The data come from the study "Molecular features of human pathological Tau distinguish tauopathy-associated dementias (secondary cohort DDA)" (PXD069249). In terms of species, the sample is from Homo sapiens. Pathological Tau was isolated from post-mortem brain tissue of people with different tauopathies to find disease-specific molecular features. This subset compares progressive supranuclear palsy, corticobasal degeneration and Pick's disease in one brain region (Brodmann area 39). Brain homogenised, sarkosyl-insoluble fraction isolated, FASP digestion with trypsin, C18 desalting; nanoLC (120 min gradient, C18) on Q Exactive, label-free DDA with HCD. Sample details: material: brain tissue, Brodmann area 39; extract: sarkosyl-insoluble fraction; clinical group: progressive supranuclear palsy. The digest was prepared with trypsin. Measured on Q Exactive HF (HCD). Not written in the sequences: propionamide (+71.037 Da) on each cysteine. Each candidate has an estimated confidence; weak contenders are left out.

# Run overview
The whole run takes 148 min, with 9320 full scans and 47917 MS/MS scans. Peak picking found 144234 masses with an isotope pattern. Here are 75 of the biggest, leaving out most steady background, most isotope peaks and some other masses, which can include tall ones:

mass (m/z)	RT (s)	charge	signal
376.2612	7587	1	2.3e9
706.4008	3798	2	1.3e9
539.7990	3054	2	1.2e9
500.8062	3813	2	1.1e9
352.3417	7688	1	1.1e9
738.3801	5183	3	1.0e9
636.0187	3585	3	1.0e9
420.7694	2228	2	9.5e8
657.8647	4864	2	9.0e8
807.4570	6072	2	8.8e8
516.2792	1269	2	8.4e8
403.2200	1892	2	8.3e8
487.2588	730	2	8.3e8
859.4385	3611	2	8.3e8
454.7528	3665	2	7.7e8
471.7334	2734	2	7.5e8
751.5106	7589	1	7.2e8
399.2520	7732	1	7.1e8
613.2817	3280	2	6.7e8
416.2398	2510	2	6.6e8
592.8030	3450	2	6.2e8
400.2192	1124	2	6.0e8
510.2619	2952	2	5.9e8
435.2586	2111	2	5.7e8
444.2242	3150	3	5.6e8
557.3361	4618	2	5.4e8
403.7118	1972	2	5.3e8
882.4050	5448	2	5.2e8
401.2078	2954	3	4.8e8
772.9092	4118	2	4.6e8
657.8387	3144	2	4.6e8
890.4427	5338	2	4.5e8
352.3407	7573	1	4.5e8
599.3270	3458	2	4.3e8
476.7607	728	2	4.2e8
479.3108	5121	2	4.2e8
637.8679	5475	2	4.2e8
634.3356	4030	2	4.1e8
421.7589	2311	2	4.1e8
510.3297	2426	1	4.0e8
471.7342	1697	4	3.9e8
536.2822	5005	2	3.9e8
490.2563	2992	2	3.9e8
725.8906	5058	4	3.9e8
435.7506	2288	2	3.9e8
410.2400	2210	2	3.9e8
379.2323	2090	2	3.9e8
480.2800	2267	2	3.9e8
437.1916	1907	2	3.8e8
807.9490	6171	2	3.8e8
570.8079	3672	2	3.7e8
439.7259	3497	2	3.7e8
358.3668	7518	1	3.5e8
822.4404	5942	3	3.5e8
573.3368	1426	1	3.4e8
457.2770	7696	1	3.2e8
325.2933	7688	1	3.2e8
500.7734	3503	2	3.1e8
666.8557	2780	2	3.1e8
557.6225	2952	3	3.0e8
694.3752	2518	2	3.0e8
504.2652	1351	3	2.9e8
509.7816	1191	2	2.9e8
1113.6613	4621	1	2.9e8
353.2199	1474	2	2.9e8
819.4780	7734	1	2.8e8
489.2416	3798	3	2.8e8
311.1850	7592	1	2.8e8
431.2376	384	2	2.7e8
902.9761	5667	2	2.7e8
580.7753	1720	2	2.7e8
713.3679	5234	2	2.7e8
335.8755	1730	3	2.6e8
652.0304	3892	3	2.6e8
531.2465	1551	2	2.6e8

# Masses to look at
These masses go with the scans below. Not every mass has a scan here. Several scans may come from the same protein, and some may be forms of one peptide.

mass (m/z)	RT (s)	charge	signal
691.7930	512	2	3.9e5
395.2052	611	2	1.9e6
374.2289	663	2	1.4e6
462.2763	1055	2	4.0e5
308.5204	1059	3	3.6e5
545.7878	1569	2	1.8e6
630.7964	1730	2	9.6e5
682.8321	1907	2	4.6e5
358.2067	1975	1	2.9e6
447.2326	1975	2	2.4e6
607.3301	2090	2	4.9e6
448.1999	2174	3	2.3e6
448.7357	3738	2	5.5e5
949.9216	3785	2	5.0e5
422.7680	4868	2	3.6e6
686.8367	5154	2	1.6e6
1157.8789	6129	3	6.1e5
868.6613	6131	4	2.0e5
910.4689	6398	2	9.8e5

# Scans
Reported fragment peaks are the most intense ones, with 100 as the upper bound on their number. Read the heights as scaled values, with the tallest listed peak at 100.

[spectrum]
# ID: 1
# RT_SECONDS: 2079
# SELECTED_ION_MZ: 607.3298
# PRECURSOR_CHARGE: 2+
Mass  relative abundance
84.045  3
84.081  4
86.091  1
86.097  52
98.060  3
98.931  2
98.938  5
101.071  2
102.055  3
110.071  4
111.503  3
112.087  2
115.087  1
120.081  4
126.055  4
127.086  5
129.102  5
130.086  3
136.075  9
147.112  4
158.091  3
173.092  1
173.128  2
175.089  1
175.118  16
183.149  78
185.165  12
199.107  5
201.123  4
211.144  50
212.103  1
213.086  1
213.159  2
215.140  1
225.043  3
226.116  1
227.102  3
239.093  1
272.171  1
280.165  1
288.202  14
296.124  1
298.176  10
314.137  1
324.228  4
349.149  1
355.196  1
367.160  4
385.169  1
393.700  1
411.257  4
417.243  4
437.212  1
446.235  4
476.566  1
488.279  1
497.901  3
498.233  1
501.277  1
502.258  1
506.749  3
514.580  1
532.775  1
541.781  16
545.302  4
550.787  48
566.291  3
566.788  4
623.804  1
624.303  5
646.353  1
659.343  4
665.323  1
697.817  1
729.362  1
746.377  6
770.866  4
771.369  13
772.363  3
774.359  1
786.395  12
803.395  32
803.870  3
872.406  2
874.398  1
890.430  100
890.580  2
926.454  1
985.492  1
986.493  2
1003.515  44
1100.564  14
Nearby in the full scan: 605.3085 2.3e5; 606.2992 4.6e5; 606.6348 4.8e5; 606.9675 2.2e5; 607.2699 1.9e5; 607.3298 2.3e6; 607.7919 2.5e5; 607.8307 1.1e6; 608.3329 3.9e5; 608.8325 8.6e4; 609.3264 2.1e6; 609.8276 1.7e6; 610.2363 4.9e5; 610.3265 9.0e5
Possible identities:
#1 IPLSGSNQEIR - high, 99%
Protein: Ermin (ERMN, Q8TAM6)
Explained peaks: 175.118 y1, 288.202 y2, 417.243 y3, 545.302 y4, 659.343 y5, 746.377 y6, 803.395 y7, 890.430 y8, 1003.515 y9, 502.258 y9(2+), 1100.564 y10, 550.787 y10(2+), 211.144 b2, 324.228 b3, 411.257 b4, 926.454 b9, 158.091 y1-NH3, 986.493 y9-NH3, 541.781 y10-H2O(2+), 183.149 a2, 173.128 internal-LS-CO, 201.123 internal-LS, 280.165 internal-PLS-H2O, 298.176 internal-PLS, 355.196 internal-PLSG, 84.045 imm(E-H2O), 86.097 imm(L/I), 101.071 imm(Q), 102.055 imm(E), 112.087 imm(R-NH3)

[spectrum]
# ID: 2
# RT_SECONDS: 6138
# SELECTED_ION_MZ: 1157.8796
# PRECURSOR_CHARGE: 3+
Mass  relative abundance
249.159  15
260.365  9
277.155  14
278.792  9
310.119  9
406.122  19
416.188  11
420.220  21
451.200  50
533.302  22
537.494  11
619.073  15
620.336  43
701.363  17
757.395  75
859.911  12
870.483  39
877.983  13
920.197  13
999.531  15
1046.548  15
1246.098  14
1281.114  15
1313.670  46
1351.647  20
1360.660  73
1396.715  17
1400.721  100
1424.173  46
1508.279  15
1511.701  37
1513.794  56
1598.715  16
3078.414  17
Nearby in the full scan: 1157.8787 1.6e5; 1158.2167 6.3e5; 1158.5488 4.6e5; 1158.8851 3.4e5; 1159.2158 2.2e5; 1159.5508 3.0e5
Possible identities:
#1 IYCCGAGTAADTDMTTQLISSNLELHSLSTGR - fairly high, 90%
Protein: Proteasome subunit beta type-7 (PSMB7, Q99436)
Explained peaks: 420.220 y4, 533.302 y5, 620.336 y6, 757.395 y7, 870.483 y8, 999.531 y9, 1313.670 y12, 1400.721 y13, 1513.794 y14, 877.983 y16(2+), 1281.114 y24(2+), 1424.173 y28(2+), 277.155 b2, 451.200 b3, 1351.647 y26-NH3(2+), 249.159 a2, 406.122 internal-CCG

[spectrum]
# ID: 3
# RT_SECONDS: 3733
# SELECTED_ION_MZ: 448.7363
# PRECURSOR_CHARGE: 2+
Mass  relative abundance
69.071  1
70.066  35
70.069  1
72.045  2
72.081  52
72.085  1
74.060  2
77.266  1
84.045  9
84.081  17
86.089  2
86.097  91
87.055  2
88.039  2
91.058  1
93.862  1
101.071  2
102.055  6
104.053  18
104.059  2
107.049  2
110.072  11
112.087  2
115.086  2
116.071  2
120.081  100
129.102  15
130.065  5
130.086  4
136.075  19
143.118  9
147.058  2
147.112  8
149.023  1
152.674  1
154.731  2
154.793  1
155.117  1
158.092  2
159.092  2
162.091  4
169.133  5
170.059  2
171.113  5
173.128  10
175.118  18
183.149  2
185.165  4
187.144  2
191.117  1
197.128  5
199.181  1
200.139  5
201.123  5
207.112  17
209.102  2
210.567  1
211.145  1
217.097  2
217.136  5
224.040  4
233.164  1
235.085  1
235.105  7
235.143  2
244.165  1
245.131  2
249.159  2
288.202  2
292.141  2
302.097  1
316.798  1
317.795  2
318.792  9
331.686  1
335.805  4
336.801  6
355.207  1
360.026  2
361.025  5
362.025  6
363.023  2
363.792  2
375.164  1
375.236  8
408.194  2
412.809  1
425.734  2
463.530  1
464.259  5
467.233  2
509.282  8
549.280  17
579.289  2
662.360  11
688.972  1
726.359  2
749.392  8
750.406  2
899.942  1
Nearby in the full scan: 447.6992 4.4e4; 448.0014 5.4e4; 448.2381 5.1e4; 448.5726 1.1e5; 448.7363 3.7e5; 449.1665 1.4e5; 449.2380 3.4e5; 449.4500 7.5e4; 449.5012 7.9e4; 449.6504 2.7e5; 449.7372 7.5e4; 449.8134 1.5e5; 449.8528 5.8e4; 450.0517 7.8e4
Possible identities:
#1 FSLCSIR - high, 99%
Protein: Disintegrin and metalloproteinase domain-containing protein 10 (ADAM10, O14672)
Explained peaks: 175.118 y1, 288.202 y2, 375.236 y3, 549.280 y4, 662.360 y5, 331.686 y5(2+), 749.392 y6, 235.105 b2, 158.092 y1-NH3, 217.097 b2-H2O, 207.112 a2, 173.128 internal-SL-CO, 201.123 internal-SL, 86.097 imm(L/I), 112.087 imm(R-NH3), 120.081 imm(F)

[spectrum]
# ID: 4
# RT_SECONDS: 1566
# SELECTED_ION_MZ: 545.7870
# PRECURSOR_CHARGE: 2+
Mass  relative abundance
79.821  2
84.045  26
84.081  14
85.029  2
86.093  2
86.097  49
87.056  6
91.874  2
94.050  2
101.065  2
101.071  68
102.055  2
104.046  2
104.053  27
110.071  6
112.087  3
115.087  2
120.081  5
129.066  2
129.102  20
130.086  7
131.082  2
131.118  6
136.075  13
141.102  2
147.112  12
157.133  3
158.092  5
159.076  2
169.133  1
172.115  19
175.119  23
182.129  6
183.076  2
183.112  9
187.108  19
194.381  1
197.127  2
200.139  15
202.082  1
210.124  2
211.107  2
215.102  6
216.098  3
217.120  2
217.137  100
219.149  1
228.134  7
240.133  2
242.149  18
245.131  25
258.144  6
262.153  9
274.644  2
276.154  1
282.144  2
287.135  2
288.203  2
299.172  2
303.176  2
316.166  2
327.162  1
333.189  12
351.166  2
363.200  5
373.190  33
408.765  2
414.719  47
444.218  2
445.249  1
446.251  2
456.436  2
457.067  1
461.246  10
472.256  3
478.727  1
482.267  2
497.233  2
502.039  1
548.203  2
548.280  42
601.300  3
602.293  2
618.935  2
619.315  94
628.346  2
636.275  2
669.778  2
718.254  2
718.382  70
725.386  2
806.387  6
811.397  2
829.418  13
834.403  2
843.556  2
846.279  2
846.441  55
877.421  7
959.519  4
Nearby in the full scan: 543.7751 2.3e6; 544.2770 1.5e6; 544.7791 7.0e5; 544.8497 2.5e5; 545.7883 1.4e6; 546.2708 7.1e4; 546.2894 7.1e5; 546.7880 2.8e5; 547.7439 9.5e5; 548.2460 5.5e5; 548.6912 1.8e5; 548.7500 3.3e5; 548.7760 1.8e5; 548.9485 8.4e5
Possible identities:
#1 MLQVASQASR - high, 99%
Protein: WW domain-binding protein 2 (WBP2, Q969T9)
Explained peaks: 175.119 y1, 262.153 y2, 333.189 y3, 461.246 y4, 548.280 y5, 274.644 y5(2+), 619.315 y6, 718.382 y7, 846.441 y8, 959.519 y9, 245.131 b2, 373.190 b3, 472.256 b4, 829.418 b8, 158.092 y1-NH3, 316.166 y3-NH3, 444.218 y4-NH3, 601.300 y6-H2O, 602.293 y6-NH3, 414.719 y8-H2O(2+), 217.137 a2, 131.082 internal-AS-CO, 159.076 internal-AS, 200.139 internal-QV-CO, 216.098 internal-SQ, 228.134 internal-QV, 240.133 internal-VAS-H2O, 242.149 internal-LQ, 258.144 internal-VAS, 287.135 internal-ASQ, 299.172 internal-QVA, 84.045 imm(Q-NH3), 86.097 imm(L/I), 101.071 imm(Q), 104.053 imm(M), 112.087 imm(R-NH3)

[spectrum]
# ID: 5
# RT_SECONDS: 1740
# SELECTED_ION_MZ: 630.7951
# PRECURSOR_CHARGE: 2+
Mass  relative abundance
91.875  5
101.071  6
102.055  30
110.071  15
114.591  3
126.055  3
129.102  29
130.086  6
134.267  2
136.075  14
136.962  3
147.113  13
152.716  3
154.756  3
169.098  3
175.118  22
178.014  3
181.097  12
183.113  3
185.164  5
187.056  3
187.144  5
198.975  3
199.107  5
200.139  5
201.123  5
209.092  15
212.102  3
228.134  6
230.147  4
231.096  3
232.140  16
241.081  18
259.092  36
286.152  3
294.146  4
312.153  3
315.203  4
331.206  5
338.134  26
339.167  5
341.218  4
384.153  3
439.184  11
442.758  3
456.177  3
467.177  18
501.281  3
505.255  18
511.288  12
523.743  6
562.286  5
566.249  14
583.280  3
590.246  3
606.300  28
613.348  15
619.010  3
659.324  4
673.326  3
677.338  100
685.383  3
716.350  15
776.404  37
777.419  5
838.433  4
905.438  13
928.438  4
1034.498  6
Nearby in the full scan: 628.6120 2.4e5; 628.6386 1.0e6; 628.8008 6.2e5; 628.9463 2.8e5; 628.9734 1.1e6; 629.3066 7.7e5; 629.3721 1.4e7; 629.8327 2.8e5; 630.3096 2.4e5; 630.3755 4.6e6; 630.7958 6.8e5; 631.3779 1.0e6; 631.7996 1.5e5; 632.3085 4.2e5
Possible identities:
#1 EPEEVATCVGR - high, 99%
Protein: Cell surface glycoprotein MUC18 (MCAM, P43121)
Explained peaks: 175.118 y1, 232.140 y2, 331.206 y3, 505.255 y4, 606.300 y5, 677.338 y6, 339.167 y6(2+), 776.404 y7, 905.438 y8, 1034.498 y9, 659.324 y6-H2O, 209.092 b2-H2O, 338.134 b3-H2O, 467.177 b4-H2O, 566.249 b5-H2O, 102.055 a1, 199.107 a2, 231.096 internal-EE-CO, 241.081 internal-EE-H2O, 259.092 internal-EE

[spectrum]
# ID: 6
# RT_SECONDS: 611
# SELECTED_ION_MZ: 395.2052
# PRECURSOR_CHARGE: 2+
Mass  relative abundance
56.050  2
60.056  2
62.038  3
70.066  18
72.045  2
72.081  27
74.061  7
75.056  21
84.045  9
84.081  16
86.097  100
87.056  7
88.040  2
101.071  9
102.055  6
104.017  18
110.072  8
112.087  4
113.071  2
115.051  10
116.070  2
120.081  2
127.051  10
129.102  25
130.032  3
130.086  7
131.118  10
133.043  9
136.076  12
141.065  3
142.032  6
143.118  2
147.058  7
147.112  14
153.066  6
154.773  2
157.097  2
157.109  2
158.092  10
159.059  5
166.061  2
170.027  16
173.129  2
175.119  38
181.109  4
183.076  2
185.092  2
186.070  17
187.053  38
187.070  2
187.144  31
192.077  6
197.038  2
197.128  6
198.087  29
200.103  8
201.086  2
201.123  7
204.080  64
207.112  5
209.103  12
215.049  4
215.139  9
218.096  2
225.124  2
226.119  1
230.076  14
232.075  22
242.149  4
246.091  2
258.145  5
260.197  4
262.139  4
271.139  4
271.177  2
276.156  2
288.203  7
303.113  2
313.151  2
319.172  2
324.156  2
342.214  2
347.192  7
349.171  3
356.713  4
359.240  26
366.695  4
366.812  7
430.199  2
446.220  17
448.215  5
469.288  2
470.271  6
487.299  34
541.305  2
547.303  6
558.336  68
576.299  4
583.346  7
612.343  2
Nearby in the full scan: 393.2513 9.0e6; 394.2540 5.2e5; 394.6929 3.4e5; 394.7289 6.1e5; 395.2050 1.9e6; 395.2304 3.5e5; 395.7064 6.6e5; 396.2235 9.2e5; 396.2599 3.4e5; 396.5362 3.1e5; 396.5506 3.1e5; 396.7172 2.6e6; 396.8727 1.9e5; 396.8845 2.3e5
Possible identities:
#1 GCAQALR - high, 99%
Protein: Adenosylhomocysteinase (AHCY, P23526)
Explained peaks: 175.119 y1, 288.203 y2, 359.240 y3, 487.299 y4, 558.336 y5, 366.695 y6(2+), 232.075 b2, 303.113 b3, 157.109 y1-H2O, 158.092 y1-NH3, 271.177 y2-NH3, 342.214 y3-NH3, 469.288 y4-H2O, 470.271 y4-NH3, 541.305 y5-NH3, 204.080 a2, 271.139 internal-AQA, 84.045 imm(Q-NH3), 86.097 imm(L/I), 101.071 imm(Q), 112.087 imm(R-NH3)

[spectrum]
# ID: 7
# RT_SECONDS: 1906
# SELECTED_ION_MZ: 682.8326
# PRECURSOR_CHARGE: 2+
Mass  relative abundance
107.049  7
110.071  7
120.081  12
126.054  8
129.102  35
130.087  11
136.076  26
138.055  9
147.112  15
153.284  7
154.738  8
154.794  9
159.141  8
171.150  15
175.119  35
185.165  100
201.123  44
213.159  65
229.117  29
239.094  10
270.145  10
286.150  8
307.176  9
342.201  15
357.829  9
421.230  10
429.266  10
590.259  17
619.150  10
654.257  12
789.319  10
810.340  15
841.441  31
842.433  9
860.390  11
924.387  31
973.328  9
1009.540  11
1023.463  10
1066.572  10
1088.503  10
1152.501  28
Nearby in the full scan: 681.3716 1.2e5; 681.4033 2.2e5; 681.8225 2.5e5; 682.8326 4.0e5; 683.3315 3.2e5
Possible identities:
#1 IVEVNGVCM[Oxidation]EGK - high, 99%
Protein: Na(+)/H(+) exchange regulatory cofactor NHE-RF1 (NHERF1, O14745)
Explained peaks: 147.112 y1, 654.257 y5, 810.340 y7, 924.387 y8, 1023.463 y9, 1152.501 y10, 213.159 b2, 342.201 b3, 129.102 y1-H2O, 130.087 y1-NH3, 590.259 y5-CH4SO, 860.390 y8-CH4SO, 1088.503 y10-CH4SO, 185.165 a2

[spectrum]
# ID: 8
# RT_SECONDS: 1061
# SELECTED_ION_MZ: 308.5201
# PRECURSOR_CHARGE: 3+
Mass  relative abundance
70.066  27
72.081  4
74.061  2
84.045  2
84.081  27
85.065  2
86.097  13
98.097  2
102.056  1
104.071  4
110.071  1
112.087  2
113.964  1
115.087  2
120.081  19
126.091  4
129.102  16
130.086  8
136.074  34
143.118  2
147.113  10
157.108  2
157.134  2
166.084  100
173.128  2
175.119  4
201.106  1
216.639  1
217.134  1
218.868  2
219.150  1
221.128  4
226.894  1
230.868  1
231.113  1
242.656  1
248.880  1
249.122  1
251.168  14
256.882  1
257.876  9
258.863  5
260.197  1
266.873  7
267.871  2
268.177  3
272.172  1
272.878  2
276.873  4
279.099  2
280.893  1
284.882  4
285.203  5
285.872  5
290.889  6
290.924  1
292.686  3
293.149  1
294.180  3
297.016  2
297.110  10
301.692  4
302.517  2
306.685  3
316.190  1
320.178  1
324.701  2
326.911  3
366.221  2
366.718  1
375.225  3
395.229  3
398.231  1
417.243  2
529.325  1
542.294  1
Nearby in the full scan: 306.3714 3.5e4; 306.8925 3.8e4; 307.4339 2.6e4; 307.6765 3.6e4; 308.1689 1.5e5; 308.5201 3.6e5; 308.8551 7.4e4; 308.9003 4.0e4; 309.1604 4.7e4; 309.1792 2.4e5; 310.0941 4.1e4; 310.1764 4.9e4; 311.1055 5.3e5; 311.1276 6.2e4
Possible identities:
#1 RKPFTFK - high, 99%
Protein: Protein-arginine deiminase type-2 (PADI2, Q9Y2J8)
Explained peaks: 147.113 y1, 74.061 y1(2+), 294.180 y2, 395.229 y3, 542.294 y4, 320.178 y5(2+), 285.203 b2, 529.325 b4, 129.102 y1-H2O, 130.086 y1-NH3, 268.177 b2-NH3, 306.685 b5-H2O(2+), 302.517 parent-H2O(3+), 70.066 imm(P), 84.081 imm(K-NH3), 112.087 imm(R-NH3), 120.081 imm(F)

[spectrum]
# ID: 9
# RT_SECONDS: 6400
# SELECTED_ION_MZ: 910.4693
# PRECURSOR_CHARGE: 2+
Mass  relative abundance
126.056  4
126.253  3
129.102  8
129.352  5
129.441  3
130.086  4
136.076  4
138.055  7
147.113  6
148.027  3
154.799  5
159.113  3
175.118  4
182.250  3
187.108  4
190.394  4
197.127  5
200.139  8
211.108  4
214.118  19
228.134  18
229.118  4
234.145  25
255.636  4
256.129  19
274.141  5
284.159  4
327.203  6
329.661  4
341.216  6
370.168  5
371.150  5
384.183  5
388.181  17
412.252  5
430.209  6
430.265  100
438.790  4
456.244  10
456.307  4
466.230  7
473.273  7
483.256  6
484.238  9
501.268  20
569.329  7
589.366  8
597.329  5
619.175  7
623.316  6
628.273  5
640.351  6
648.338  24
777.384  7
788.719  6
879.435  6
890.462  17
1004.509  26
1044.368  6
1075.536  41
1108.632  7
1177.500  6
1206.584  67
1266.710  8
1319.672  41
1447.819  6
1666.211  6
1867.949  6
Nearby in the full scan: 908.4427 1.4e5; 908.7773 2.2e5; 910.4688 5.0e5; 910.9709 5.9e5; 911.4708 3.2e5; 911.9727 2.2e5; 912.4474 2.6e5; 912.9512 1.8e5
Possible identities:
#1 SSVNLLMANLESMPVSK - high, 99%
Protein: Calcium-dependent secretion activator 1 (CADPS, Q9ULU8)
Explained peaks: 147.113 y1, 234.145 y2, 430.265 y4, 648.338 y6, 777.384 y7, 890.462 y8, 1004.509 y9, 1075.536 y10, 1206.584 y11, 1319.672 y12, 274.141 b3, 388.181 b4, 501.268 b5, 129.102 y1-H2O, 130.086 y1-NH3, 412.252 y4-H2O, 256.129 b3-H2O, 370.168 b4-H2O, 483.256 b5-H2O, 484.238 b5-NH3, 597.329 b6-NH3, 473.273 a5, 159.113 internal-SV-CO, 187.108 internal-SV, 197.127 internal-PV, 200.139 internal-NL-CO, 214.118 internal-VN, 228.134 internal-NL, 284.159 internal-PVS, 327.203 internal-VNL, 341.216 internal-NLL, 430.209 internal-LMAN

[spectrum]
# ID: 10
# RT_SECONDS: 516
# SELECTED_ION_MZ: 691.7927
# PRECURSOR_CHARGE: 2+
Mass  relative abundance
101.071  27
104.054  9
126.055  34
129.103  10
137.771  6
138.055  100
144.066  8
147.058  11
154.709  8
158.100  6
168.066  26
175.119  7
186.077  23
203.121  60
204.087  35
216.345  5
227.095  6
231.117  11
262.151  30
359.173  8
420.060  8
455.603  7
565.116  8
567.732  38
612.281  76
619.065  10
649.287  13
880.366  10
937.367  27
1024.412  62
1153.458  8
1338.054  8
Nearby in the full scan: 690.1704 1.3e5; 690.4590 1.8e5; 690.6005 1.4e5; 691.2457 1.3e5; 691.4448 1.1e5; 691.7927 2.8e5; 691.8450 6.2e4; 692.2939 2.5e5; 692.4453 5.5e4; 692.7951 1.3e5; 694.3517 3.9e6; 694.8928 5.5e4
Possible identities:
#1 MVQSGGCSANDSR - high, 99%
Protein: Calcium-dependent secretion activator 1 (CADPS, Q9ULU8)
Explained peaks: 175.119 y1, 262.151 y2, 649.287 y6, 880.366 y8, 937.367 y9, 1024.412 y10, 231.117 b2, 359.173 b3, 567.732 y11-H2O(2+), 203.121 a2, 101.071 imm(Q), 104.054 imm(M)

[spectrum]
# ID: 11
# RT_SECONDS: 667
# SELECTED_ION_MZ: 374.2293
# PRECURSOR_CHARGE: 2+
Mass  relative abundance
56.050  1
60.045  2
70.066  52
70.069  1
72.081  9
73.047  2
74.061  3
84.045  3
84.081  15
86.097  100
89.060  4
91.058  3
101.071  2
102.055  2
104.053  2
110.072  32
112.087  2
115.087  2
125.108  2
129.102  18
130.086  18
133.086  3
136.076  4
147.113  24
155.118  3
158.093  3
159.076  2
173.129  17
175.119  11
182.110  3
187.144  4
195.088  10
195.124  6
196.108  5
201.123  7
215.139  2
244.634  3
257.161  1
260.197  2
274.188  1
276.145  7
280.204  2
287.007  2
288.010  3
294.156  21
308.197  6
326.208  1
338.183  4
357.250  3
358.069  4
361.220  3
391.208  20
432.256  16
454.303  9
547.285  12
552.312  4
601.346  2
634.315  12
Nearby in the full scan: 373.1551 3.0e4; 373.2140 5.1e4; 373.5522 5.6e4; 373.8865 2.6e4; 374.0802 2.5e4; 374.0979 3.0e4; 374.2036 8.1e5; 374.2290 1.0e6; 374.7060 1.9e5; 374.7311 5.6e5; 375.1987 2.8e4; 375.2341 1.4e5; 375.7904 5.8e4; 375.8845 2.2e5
Possible identities:
#1 HGVPPLK - high, 98%
Protein: Golgi-associated plant pathogenesis-related protein 1 (GLIPR2, Q9H4G4)
Explained peaks: 147.113 y1, 260.197 y2, 357.250 y3, 454.303 y4, 195.088 b2, 294.156 b3, 391.208 b4, 196.108 b4(2+), 244.634 b5(2+), 601.346 b6, 129.102 y1-H2O, 130.086 y1-NH3, 276.145 b3-H2O, 308.197 internal-PPL, 70.066 imm(P), 72.081 imm(V), 84.081 imm(K-NH3), 86.097 imm(L/I), 110.072 imm(H)

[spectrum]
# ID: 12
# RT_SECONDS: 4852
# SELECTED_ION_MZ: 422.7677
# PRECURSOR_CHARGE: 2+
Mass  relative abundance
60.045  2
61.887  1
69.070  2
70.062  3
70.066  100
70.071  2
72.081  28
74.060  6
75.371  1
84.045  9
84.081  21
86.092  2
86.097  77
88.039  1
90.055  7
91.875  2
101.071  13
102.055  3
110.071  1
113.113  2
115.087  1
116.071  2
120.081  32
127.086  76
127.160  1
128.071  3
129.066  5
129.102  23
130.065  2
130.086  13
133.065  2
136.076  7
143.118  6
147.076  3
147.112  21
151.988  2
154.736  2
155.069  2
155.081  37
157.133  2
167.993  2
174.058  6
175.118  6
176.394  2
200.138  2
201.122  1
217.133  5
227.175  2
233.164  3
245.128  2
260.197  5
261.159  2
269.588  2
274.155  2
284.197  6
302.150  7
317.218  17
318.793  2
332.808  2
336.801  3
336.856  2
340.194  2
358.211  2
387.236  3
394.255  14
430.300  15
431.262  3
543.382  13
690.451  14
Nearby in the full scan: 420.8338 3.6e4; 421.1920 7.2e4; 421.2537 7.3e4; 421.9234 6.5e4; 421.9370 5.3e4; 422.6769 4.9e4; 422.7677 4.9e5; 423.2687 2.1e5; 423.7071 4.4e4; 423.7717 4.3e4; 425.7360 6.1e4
Possible identities:
#1 GPFLLGIK - high, 99%
Protein: Cytoplasmic aconitate hydratase (ACO1, P21399)
Explained peaks: 147.112 y1, 260.197 y2, 317.218 y3, 430.300 y4, 543.382 y5, 690.451 y6, 394.255 y7(2+), 155.081 b2, 302.150 b3, 129.102 y1-H2O, 130.086 y1-NH3, 127.086 a2, 274.155 a3, 217.133 internal-PF-CO, 227.175 internal-LL, 233.164 internal-FL-CO, 245.128 internal-PF, 261.159 internal-FL, 284.197 internal-LLG, 358.211 internal-PFL, 431.262 internal-FLLG, 70.066 imm(P), 84.081 imm(K-NH3), 86.097 imm(L/I), 120.081 imm(F)

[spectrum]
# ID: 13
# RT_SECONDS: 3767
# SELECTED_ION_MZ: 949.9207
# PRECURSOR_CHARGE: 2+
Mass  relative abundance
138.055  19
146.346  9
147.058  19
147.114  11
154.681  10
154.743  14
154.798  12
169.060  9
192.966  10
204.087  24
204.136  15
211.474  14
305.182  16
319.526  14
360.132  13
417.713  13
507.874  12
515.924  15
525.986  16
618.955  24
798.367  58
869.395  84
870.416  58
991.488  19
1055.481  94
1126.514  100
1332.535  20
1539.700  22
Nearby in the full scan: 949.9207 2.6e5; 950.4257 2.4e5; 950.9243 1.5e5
Possible identities:
#1 GQCGENLAWASYDQTGK - high, 99%
Protein: Golgi-associated plant pathogenesis-related protein 1 (GLIPR2, Q9H4G4)
Explained peaks: 147.114 y1, 204.136 y2, 305.182 y3, 798.367 y7, 869.395 y8, 1055.481 y9, 1126.514 y10, 1539.700 y14, 360.132 b3, 169.060 b2-NH3

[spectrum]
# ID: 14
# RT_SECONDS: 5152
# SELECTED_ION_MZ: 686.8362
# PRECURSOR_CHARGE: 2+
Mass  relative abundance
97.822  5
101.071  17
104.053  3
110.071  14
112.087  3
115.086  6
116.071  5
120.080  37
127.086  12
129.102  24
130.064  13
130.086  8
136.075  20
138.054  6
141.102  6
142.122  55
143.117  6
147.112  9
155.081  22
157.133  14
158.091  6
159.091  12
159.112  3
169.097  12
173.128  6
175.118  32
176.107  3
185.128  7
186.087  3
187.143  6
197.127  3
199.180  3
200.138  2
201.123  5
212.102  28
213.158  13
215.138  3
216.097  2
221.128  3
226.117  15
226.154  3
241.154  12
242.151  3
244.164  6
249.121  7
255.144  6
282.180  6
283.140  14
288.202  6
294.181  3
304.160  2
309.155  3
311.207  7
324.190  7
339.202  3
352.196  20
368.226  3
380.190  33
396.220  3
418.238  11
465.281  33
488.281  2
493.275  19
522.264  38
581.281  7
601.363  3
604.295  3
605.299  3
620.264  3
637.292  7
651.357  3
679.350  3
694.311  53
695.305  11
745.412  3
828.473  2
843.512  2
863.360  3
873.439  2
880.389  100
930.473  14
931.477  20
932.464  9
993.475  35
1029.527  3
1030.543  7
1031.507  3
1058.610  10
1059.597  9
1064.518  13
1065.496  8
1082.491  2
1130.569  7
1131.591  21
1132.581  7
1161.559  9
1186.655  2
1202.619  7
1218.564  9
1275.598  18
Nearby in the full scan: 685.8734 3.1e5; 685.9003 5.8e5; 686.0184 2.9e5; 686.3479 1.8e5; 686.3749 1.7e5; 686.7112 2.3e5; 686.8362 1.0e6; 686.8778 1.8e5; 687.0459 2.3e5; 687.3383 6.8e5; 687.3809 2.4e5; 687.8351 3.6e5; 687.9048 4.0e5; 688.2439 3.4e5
Possible identities:
#1 PGGPALWGDAFER - high, 99%
Protein: Protein NipSnap homolog 3B (NIPSNAP3B, Q9BS92)
Explained peaks: 175.118 y1, 304.160 y2, 522.264 y4, 637.292 y5, 694.311 y6, 880.389 y7, 993.475 y8, 1064.518 y9, 1161.559 y10, 581.281 y10(2+), 1275.598 y12, 155.081 b2, 212.102 b3, 309.155 b4, 380.190 b5, 493.275 b6, 679.350 b7, 158.091 y1-NH3, 620.264 y5-NH3, 863.360 y7-NH3, 127.086 a2, 352.196 a5, 465.281 a6, 651.357 a7, 141.102 internal-PA-CO, 157.133 internal-AL-CO, 169.097 internal-PA, 185.128 internal-AL, 226.117 internal-GPA, 282.180 internal-PAL, 283.140 internal-GGPA, 339.202 internal-GPAL, 112.087 imm(R-NH3), 120.080 imm(F), 159.091 imm(W)

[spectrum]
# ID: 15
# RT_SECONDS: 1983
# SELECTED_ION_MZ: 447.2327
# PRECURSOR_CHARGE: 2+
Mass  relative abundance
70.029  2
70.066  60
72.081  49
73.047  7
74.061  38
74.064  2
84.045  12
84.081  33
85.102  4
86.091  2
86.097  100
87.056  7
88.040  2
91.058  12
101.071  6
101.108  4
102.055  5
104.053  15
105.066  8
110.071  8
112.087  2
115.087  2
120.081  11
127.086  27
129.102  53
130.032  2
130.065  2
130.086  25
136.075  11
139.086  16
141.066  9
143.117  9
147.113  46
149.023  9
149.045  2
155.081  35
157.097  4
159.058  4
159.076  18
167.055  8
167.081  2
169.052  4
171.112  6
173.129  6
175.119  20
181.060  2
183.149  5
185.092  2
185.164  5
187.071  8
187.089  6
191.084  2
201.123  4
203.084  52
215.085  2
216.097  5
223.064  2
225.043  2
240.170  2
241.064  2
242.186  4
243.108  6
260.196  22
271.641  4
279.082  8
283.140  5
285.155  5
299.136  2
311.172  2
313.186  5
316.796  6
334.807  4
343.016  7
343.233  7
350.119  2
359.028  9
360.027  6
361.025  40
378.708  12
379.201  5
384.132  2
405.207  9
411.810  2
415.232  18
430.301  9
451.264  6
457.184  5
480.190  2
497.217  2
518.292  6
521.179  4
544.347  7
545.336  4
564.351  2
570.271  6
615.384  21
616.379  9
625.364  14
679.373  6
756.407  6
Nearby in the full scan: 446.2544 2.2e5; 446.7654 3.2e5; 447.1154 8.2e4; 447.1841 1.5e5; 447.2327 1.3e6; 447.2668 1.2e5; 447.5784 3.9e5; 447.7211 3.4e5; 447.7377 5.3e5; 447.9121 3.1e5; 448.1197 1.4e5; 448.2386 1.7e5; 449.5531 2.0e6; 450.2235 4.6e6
Possible identities:
#1 M[Oxidation]MANGILK - medium, 75%
#2 MM[Oxidation]ANGILK - very low, 25%
Protein: Adenosylhomocysteinase (AHCY, P23526)
Explained peaks (first sequence): 147.113 y1, 260.196 y2, 430.301 y4, 544.347 y5, 615.384 y6, 279.082 b2, 350.119 b3, 521.179 b5, 129.102 y1-H2O, 130.086 y1-NH3, 242.186 y2-H2O, 215.085 b2-CH4SO, 457.184 b5-CH4SO, 570.271 b6-CH4SO, 415.232 parent-CH4SO(2+), 243.108 internal-ANG, 285.155 internal-NGI, 84.081 imm(K-NH3), 86.097 imm(L/I), 87.056 imm(N), 101.108 imm(K), 104.053 imm(M)

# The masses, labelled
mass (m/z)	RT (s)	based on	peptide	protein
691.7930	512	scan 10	MVQSGGCSANDSR	CADPS
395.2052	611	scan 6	GCAQALR	AHCY
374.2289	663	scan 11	HGVPPLK	GLIPR2
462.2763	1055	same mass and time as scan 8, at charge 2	RKPFTFK	PADI2
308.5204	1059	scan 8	RKPFTFK	PADI2
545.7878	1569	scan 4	MLQVASQASR	WBP2
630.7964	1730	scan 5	EPEEVATCVGR	MCAM
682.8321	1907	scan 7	IVEVNGVCM[Oxidation]EGK	NHERF1
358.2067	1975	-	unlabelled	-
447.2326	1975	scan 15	M[Oxidation]MANGILK (site uncertain)	AHCY
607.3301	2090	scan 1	IPLSGSNQEIR	ERMN
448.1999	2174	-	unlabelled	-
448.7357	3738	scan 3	FSLCSIR	ADAM10
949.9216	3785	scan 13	GQCGENLAWASYDQTGK	GLIPR2
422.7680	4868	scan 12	GPFLLGIK	ACO1
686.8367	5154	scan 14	PGGPALWGDAFER	NIPSNAP3B
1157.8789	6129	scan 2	IYCCGAGTAADTDMTTQLISSNLELHSLSTGR	PSMB7
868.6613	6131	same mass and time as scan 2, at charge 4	IYCCGAGTAADTDMTTQLISSNLELHSLSTGR	PSMB7
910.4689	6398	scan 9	SSVNLLMANLESMPVSK	CADPS

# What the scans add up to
- Scans 6 and 15: 2 peptides of Adenosylhomocysteinase (AHCY, P23526). These scans cover residues 167-174 and 227-233 of its 432 residues.
- Scans 9 and 10: 2 peptides of Calcium-dependent secretion activator 1 (CADPS, Q9ULU8). These scans cover residues 196-208 and 345-361 of its 1353 residues.
- Scans 11 and 13: 2 peptides of Golgi-associated plant pathogenesis-related protein 1 (GLIPR2, Q9H4G4). These scans cover residues 24-30 and 61-77 of its 154 residues.